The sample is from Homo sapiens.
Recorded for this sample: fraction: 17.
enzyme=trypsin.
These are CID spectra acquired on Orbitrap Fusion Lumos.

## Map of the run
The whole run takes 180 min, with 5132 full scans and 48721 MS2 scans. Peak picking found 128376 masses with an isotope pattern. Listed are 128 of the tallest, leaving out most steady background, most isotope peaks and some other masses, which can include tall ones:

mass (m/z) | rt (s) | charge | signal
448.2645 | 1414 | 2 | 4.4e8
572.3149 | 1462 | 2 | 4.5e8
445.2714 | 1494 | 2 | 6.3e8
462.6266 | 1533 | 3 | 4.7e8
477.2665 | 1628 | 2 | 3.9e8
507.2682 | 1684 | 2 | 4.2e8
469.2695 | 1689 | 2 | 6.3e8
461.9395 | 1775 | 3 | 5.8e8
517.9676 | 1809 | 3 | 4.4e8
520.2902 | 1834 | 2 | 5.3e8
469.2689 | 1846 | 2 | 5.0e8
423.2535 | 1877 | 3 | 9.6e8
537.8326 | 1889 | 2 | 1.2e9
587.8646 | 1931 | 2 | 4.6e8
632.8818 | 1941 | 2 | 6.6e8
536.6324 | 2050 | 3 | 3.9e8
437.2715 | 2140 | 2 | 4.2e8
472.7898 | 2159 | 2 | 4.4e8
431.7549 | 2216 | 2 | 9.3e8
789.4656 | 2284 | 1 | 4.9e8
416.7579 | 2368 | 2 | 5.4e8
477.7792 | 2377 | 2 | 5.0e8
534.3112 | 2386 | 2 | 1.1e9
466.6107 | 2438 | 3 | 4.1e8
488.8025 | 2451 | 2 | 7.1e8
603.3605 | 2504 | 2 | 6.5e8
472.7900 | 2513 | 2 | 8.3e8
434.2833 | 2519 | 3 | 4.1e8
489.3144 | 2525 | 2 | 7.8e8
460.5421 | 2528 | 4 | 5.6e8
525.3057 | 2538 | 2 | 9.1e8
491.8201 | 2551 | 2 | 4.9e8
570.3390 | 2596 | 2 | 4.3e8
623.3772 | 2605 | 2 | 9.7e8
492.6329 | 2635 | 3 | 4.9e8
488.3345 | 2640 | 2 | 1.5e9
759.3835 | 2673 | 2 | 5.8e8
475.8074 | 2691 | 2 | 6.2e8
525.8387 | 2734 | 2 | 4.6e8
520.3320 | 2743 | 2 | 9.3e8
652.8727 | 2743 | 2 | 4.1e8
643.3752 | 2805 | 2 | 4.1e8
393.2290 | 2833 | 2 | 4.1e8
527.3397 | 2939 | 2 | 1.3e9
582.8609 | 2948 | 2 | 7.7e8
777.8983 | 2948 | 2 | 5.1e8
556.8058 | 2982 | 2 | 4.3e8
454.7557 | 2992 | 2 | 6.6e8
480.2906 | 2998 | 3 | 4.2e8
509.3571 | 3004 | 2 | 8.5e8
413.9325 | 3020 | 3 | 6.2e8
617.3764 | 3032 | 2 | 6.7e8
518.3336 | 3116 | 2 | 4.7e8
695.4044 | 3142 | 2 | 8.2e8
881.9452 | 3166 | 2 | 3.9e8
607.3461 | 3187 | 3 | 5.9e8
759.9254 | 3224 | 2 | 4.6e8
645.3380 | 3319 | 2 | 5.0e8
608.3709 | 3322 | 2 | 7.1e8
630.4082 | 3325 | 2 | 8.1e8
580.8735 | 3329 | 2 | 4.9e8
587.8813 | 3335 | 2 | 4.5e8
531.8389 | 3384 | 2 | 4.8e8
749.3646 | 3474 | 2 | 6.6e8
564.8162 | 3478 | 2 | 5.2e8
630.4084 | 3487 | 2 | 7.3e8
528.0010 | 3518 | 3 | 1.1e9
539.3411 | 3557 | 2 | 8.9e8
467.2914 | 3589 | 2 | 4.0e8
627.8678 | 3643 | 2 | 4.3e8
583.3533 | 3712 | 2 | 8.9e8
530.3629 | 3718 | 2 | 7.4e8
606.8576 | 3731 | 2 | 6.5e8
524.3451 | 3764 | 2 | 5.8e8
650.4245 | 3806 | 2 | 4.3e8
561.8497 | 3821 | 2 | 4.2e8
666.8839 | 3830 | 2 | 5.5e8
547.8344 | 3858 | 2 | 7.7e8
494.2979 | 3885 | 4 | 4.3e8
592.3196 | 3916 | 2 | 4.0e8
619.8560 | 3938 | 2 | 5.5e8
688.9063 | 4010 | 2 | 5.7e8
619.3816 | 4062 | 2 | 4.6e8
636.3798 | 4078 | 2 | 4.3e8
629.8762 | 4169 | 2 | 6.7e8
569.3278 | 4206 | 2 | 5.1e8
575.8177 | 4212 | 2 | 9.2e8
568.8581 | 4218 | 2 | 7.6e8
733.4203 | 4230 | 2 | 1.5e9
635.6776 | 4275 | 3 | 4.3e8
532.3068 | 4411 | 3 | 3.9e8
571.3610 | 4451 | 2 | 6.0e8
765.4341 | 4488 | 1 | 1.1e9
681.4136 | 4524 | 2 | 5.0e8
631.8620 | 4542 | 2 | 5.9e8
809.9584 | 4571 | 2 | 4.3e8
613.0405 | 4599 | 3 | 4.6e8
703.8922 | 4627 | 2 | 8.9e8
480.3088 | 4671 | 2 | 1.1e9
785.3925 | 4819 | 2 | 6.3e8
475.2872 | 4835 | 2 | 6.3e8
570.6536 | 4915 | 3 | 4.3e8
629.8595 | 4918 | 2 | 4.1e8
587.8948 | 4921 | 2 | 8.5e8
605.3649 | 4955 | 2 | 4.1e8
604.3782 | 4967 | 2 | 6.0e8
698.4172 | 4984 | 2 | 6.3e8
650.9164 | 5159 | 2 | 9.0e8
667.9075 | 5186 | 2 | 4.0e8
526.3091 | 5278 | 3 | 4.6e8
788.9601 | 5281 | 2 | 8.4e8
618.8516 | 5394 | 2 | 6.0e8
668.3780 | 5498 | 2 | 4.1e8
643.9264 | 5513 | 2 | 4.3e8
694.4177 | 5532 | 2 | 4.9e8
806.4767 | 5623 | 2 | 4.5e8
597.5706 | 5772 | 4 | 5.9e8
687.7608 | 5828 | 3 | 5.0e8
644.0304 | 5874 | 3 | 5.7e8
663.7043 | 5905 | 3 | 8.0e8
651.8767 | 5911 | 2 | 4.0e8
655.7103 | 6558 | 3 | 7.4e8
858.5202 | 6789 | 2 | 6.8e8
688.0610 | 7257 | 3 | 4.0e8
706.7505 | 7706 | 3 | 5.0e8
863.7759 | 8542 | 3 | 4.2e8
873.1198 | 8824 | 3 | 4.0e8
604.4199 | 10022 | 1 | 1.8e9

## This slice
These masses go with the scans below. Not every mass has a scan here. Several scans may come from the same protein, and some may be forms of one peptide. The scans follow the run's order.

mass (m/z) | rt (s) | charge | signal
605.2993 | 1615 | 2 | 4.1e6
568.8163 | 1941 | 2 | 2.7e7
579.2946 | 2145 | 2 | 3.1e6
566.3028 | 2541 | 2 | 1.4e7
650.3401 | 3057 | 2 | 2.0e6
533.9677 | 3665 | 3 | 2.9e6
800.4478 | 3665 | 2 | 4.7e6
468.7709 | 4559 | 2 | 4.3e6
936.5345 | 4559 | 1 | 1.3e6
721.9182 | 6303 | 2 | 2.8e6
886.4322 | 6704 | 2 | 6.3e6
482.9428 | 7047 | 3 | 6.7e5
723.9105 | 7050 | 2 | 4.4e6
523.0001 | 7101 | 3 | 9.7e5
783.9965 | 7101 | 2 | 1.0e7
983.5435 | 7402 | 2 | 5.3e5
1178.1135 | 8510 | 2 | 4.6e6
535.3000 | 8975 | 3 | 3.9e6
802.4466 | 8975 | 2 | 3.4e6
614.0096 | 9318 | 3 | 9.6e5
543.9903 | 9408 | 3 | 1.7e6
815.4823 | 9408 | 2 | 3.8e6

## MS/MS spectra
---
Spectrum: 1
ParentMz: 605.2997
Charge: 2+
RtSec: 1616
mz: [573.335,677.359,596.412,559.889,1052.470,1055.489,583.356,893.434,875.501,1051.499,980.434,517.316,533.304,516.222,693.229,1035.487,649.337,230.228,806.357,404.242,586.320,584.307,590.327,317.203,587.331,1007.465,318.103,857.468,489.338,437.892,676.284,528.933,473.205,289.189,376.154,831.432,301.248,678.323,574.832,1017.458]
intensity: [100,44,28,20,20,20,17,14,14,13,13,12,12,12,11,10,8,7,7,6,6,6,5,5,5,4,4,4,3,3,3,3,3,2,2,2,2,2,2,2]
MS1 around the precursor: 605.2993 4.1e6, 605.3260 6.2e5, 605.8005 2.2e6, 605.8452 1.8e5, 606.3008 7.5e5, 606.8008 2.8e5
Assignments:
y6 806.357
b1 +(+229.16)-S 317.203
b2 +S 404.242
b3 +L 517.316
b4 +C(+57.02) 677.359
b7 +PTC(+57.02) 1035.487
y4-NH3 516.222
b6-H2O 857.468
b7-H2O 1017.458
a3 489.338
Possible identities:
1. (+229.16)-SSLC(+57.02)PTC(+57.02)R, 99%
Source protein: E3 ubiquitin-protein ligase CHFR (CHFR, Q96EP1)

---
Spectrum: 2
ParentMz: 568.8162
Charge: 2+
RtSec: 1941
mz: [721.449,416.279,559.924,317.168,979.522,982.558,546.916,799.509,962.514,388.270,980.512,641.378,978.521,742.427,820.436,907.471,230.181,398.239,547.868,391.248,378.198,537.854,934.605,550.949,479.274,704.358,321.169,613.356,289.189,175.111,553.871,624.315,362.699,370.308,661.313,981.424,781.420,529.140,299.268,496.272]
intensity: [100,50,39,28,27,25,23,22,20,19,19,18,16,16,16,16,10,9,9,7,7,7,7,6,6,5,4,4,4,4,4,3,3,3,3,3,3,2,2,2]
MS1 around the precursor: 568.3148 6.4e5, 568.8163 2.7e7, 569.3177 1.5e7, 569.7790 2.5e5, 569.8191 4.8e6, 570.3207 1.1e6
Assignments:
y6 624.315
y8 +VP 820.436
b2 +(+229.16)-SV 416.279
b5 +PGA 641.378
b6 +T 742.427
b8 +GY 962.514
y7-NH3 704.358
b7-H2O 781.420
a2 388.270
Possible identities:
1. (+229.16)-SVPGATGYR, 99%
Source protein: Collagen alpha-1(VII) chain (COL7A1, Q02388)

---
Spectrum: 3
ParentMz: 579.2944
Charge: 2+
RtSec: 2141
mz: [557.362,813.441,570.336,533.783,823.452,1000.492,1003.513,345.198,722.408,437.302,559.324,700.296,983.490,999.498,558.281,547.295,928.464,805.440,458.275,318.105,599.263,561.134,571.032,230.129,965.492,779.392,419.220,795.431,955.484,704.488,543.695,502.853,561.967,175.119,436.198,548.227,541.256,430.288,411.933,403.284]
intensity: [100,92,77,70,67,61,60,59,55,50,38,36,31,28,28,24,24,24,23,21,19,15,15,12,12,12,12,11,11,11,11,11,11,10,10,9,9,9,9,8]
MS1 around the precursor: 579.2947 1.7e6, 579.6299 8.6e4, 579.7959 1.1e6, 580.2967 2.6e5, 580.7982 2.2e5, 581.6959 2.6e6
Assignments:
y1 +R 175.119
y3 +TC(+57.02) 436.198
y4 +Y 599.263
y5 +T 700.296
b1 +(+229.16)-D 345.198
b2 +L 458.275
b3 +T 559.324
b4 +Y 722.408
b5 +T 823.452
b6 +C(+57.02) 983.490
b5-H2O 805.440
b6-H2O 965.492
a2 430.288
a6 955.484
Possible identities:
1. (+229.16)-DLTYTC(+57.02)R, 99%
Source protein: Retinoic acid receptor RXR-alpha (RXRA, P19793)

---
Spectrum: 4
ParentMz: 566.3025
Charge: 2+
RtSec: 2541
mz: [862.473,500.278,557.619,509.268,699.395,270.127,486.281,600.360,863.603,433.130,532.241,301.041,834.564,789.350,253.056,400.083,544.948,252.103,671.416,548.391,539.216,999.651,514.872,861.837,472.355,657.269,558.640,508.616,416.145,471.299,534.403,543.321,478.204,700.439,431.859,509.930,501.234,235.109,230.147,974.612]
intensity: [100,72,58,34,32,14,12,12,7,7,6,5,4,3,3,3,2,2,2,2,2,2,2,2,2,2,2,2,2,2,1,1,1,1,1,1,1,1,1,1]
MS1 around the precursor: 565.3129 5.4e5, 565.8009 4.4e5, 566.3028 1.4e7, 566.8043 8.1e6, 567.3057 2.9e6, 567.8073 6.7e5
Assignments:
y2 +HN 270.127
y4 +VY 532.241
y7 +GAE 789.350
b3 +(+229.16)-IGA 471.299
b4 +E 600.360
b6 +VY 862.473
b7++ +H 500.278
y3-NH3 416.145
Possible identities:
1. (+229.16)-IGAEVYHN, 95%
Source protein: Alpha-enolase (ENO1, P06733)

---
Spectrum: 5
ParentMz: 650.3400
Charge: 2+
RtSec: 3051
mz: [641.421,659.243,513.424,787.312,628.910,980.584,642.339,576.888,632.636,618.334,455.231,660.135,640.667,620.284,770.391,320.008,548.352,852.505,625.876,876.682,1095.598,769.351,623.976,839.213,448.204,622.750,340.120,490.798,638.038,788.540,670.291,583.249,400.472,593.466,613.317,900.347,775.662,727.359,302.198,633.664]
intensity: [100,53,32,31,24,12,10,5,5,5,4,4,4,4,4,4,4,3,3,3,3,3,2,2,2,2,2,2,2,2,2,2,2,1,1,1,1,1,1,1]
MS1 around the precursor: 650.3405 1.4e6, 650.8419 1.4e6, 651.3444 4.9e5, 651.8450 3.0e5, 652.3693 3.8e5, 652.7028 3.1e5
Assignments:
y6 659.243
y7 +Q 787.312
b4 641.421
b6 +PN 852.505
b7 +Q 980.584
b8 +D 1095.598
Possible identities:
1. (+229.16)-GLIQPNQDGE, 98%
Source protein: Protein unc-45 homolog A (UNC45A, Q9H3U1)

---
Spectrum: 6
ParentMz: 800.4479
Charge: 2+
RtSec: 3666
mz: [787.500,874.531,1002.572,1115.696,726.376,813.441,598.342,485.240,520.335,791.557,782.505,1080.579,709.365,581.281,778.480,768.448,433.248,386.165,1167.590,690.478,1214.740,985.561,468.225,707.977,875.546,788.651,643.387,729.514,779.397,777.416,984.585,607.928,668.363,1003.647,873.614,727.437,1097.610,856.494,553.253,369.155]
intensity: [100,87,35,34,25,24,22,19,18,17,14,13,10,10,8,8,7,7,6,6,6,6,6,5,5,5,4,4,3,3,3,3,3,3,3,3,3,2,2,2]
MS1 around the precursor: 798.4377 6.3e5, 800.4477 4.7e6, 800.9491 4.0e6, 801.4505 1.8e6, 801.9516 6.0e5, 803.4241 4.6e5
Assignments:
y3 +SGK(+229.16) 520.335
y6 +PGL 787.500
y7 +S 874.531
y8 +Q 1002.572
y9 +L 1115.696
y10 +V 1214.740
y11++ +A 643.387
b4 386.165
b5 +V 485.240
b6 +L 598.342
b7 +Q 726.376
b8 +S 813.441
b11 +PGL 1080.579
b12 +S 1167.590
y7-H2O 856.494
y8-H2O 984.585
y8-NH3 985.561
y9-H2O 1097.610
b4-NH3 369.155
b5-NH3 468.225
b6-NH3 581.281
b7-NH3 709.365
y7 M+1 875.546
Possible identities:
1. NAEAVLQSPGLSGK(+229.16), 99%
Source protein: Protein flightless-1 homolog (FLII, Q13045)

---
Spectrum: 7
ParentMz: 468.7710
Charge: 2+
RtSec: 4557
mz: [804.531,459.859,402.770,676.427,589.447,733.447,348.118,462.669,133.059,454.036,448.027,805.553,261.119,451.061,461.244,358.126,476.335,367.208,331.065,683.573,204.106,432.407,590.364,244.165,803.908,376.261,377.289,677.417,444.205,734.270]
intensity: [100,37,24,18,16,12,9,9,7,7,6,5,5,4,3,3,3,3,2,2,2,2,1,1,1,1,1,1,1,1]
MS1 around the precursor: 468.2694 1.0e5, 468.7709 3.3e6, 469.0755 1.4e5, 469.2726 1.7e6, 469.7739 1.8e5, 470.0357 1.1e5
Assignments:
y1 +N 133.059
y3 +GA 261.119
y5 +LS 461.244
b4 676.427
b5 +G 733.447
y5-NH3 444.205
Possible identities:
1. (+229.16)-FVLSGAN, 99%
Source protein: Malignant T-cell-amplified sequence 1 (MCTS1, Q9ULC4) (or a close relative)

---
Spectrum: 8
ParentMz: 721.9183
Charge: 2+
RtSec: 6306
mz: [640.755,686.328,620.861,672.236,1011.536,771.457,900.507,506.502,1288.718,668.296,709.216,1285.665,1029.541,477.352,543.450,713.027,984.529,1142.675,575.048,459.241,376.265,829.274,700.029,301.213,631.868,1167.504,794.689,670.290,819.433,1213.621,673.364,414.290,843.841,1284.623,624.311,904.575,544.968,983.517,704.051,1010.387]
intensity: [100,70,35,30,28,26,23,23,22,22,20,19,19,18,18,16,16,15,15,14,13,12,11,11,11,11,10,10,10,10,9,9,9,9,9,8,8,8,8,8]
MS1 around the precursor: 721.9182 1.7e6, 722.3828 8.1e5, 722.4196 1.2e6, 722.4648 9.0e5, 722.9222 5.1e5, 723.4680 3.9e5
Assignments:
y1 +K(+229.16) 376.265
y4 +FFT 771.457
y5 +E 900.507
y6 +E 1029.541
y7 +I 1142.675
b1 +(+229.16)-A 301.213
b2 +I 414.290
b5 +EEF 819.433
y6-H2O 1011.536
Possible identities:
1. (+229.16)-AIEEFFTK(+229.16), 99%
Source protein: Protein aurora borealis (BORA, Q6PGQ7)

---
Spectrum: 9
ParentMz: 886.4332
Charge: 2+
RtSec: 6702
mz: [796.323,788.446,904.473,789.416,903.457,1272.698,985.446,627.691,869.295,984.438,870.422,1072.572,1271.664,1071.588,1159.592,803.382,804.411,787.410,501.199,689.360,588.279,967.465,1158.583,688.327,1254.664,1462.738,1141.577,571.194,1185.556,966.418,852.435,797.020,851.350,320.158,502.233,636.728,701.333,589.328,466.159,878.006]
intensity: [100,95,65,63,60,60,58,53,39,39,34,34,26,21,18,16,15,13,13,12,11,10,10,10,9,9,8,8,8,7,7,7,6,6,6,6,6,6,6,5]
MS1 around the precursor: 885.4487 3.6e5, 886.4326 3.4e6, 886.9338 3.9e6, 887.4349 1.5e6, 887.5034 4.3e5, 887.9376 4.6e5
Assignments:
y3 +W(+3.99)EY 501.199
y5 +SL 701.333
y8 +DPA 984.438
b5 689.360
b6 +V 788.446
b7 +D 903.457
b9 +PA 1071.588
b10 +S 1158.583
b11 +L 1271.664
y8-H2O 966.418
internal PASLW(+3.99)E 688.327
b7 M+1 904.473
Possible identities:
1. (+229.16)-ASAETVDPASLW(+3.99)EY, 40%
2. another sequence or form, 60%
Source protein: Fascin (FSCN1, Q16658), if the peptide is right

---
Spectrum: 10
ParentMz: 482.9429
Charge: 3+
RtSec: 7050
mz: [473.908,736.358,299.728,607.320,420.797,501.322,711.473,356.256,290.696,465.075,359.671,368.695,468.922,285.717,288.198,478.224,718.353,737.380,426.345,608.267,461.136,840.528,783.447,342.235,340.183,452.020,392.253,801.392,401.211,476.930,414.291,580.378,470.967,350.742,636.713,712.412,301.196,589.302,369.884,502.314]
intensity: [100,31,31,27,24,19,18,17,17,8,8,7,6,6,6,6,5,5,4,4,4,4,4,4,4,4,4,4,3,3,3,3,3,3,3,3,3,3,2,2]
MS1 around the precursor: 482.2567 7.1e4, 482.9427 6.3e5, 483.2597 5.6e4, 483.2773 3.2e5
Assignments:
y2 +LR 288.198
y4 +EW(+3.99) 607.320
y5 +E 736.358
y5++ 368.695
b1 +(+229.16)-A 301.196
b2 +L 414.291
b3 +S 501.322
b5 +PL 711.473
b6 +E 840.528
y4-H2O 589.302
y5-H2O 718.353
y5-H2O++ 359.671
b4-H2O 580.378
precursor-H2O+++ 476.930
internal PLE 340.183
Possible identities:
1. (+229.16)-ALSPLEEW(+3.99)LR, 85%
2. another sequence or form, 15%
Source protein: Valine--tRNA ligase (VARS1, P26640)

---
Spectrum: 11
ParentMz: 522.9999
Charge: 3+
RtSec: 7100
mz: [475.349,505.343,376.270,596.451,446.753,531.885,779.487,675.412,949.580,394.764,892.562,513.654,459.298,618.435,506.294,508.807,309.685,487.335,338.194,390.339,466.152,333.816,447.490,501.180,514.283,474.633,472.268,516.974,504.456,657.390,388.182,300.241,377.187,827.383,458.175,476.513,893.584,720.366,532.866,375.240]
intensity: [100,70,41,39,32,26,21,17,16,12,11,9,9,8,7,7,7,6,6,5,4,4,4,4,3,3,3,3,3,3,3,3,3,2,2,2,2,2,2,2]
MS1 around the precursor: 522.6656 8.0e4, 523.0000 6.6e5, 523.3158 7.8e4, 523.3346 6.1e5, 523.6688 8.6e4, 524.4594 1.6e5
Assignments:
y1 +K(+229.16) 376.270
y4 +GLE 675.412
y5++ +L 394.764
b5 779.487
b6 +L 892.562
b7 +G 949.580
y4-H2O 657.390
precursor-H2O+++ 516.974
Possible identities:
1. (+229.16)-EIPPLLGLEK(+229.16), 90%
Source protein: HAUS augmin-like complex subunit 4 (HAUS4, Q9H6D7)

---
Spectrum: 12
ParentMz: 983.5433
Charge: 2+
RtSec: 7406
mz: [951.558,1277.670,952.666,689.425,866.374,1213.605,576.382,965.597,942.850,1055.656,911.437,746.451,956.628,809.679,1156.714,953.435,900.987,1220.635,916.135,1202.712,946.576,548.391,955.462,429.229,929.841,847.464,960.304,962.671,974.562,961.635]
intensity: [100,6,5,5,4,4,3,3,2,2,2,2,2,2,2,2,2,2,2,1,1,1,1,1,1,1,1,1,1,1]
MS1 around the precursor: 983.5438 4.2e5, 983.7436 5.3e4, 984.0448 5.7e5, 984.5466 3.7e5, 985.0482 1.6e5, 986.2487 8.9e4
Assignments:
y8 911.437
y11 +PLV 1220.635
y12 +G 1277.670
b4 689.425
b5 +G 746.451
b8 +PLV 1055.656
b9 +F 1202.712
precursor-CH4SO++ 951.558
precursor-H2O++ 974.562
Possible identities:
1. (+229.16)-AQFIGPLVFGGM(+15.99)NLTR, 90%
Source protein: Phosducin-like protein 3 (PDCL3, Q9H2J4)

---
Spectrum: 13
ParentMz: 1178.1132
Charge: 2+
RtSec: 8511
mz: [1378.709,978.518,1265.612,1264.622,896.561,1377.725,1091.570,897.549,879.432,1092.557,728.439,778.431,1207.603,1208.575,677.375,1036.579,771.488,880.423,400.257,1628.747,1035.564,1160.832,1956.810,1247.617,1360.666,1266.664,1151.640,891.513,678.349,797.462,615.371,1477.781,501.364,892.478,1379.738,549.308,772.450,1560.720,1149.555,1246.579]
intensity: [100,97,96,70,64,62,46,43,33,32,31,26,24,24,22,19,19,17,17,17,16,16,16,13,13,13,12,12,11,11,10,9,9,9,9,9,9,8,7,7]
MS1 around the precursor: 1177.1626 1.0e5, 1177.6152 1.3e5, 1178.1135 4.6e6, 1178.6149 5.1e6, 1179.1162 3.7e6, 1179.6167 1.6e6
Assignments:
y4 549.308
y6 +GA 677.375
y7 +T 778.431
y8 +L 891.513
y10 +GS 1035.564
y12 +GD 1207.603
y13 +G 1264.622
b4 615.371
b5 +L 728.439
b6 +C(+47.98) 879.432
b7 +V 978.518
b8 +I 1091.570
b12 1377.725
y13-H2O 1246.579
y13-NH3 1247.617
b12-NH3 1360.666
b14-NH3 1560.720
b6 M+1 880.423
y10 M+1 1036.579
b8 M+1 1092.557
y13 M+1 1265.612
b12 M+1 1378.709
Possible identities:
1. (+229.16)-GITNLC(+47.98)VIGGDGSLTGANLFR, 75%
2. (+229.16)-GITNLC(+47.98)VIGGDGSLTGANIFR, 15%
The I/L forms fit the peaks equally well.
Source protein: ATP-dependent 6-phosphofructokinase, platelet type (PFKP, Q01813) (or a close relative)

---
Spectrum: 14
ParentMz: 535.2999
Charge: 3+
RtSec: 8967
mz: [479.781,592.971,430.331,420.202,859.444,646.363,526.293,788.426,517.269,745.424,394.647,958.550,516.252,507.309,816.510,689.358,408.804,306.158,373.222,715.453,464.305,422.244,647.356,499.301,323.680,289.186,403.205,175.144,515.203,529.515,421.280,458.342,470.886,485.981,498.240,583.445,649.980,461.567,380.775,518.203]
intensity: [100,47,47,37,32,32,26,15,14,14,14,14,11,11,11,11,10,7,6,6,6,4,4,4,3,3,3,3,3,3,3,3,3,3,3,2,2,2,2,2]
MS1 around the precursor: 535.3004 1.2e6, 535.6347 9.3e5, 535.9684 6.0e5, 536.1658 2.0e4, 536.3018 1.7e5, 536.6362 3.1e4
Assignments:
y2 +MR 306.158
y3 +N 420.202
y5 +LL 646.363
y5++ 323.680
y6 +V 745.424
y6++ 373.222
b4 689.358
b5 +V 788.426
b6 +A 859.444
b7 +V 958.550
y4-NH3 516.252
y5 M+1 647.356
Possible identities:
1. (+229.16)-LC(+57.02)DAVAVLLNMR, 99%
Source protein: Lanosterol synthase (LSS, P48449)

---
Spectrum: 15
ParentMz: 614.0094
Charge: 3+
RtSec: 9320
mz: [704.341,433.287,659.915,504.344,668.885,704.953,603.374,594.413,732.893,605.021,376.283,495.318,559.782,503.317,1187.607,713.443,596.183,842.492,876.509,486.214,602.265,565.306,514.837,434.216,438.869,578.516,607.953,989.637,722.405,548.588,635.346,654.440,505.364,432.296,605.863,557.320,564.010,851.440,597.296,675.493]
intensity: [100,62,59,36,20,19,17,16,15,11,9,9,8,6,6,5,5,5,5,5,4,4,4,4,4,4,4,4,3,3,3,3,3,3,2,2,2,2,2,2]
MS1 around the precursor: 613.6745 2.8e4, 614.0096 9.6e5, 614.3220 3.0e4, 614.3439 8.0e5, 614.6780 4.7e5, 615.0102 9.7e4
Assignments:
y1 +K(+229.16) 376.283
y2 +G 433.287
y3 +A 504.344
y5 +SM 722.405
y6 +E 851.440
b6 876.509
b3-H2O 557.320
b9-H2O 1187.607
Possible identities:
1. (+229.16)-MTIGMLIESMAGK(+229.16), 99%
Source protein: DNA-directed RNA polymerase I subunit RPA2 (POLR1B, Q9H9Y6)

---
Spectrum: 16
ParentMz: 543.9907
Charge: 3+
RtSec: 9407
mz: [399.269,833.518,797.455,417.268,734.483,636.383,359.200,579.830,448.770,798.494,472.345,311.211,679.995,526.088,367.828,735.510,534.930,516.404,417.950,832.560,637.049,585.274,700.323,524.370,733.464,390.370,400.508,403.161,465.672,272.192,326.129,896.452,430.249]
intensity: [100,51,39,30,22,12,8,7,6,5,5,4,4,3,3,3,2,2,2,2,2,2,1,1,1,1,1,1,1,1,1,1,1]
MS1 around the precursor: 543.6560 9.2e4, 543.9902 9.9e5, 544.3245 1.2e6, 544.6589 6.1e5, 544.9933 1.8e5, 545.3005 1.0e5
Assignments:
y3 +SPR 359.200
y7 797.455
y8++ +V 448.770
b5 833.518
Possible identities:
1. (+229.16)-FFPLVPDLLSPR, 90%
Source protein: Methyltransferase HEMK2 (HEMK2, Q9Y5N5)

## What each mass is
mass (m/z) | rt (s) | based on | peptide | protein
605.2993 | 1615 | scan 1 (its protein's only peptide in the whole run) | (+229.16)-SSLC(+57.02)PTC(+57.02)R | CHFR (rests on one peptide)
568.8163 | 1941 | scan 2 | (+229.16)-SVPGATGYR | COL7A1
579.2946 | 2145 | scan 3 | (+229.16)-DLTYTC(+57.02)R | RXRA
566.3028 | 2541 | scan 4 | (+229.16)-IGAEVYHN | ENO1
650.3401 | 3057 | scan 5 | (+229.16)-GLIQPNQDGE | UNC45A
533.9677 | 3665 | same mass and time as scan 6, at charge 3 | NAEAVLQSPGLSGK(+229.16) | FLII
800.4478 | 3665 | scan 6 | NAEAVLQSPGLSGK(+229.16) | FLII
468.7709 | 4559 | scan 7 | (+229.16)-FVLSGAN | MCTS1 (or a close relative)
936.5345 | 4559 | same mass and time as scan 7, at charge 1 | (+229.16)-FVLSGAN | MCTS1 (or a close relative)
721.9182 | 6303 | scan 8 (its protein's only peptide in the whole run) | (+229.16)-AIEEFFTK(+229.16) | BORA (rests on one peptide)
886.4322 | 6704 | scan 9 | (+229.16)-ASAETVDPASLW(+3.99)EY (only a guess) | FSCN1, if the peptide is right
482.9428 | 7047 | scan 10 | (+229.16)-ALSPLEEW(+3.99)LR | VARS1
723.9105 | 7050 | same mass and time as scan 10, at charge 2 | (+229.16)-ALSPLEEW(+3.99)LR | VARS1
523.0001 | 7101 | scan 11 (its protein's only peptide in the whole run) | (+229.16)-EIPPLLGLEK(+229.16) | HAUS4 (rests on one peptide)
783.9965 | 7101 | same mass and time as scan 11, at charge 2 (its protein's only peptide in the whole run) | (+229.16)-EIPPLLGLEK(+229.16) | HAUS4 (rests on one peptide)
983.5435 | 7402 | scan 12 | (+229.16)-AQFIGPLVFGGM(+15.99)NLTR | PDCL3
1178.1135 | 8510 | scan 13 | (+229.16)-GITNLC(+47.98)VIGGDGSLTGANLFR (I or L uncertain) | PFKP (or a close relative)
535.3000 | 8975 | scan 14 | (+229.16)-LC(+57.02)DAVAVLLNMR | LSS
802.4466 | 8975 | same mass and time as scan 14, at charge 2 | (+229.16)-LC(+57.02)DAVAVLLNMR | LSS
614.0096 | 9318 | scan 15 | (+229.16)-MTIGMLIESMAGK(+229.16) | POLR1B
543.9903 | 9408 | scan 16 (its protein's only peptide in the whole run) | (+229.16)-FFPLVPDLLSPR | HEMK2 (rests on one peptide)
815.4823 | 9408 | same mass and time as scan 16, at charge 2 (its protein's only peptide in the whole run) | (+229.16)-FFPLVPDLLSPR | HEMK2 (rests on one peptide)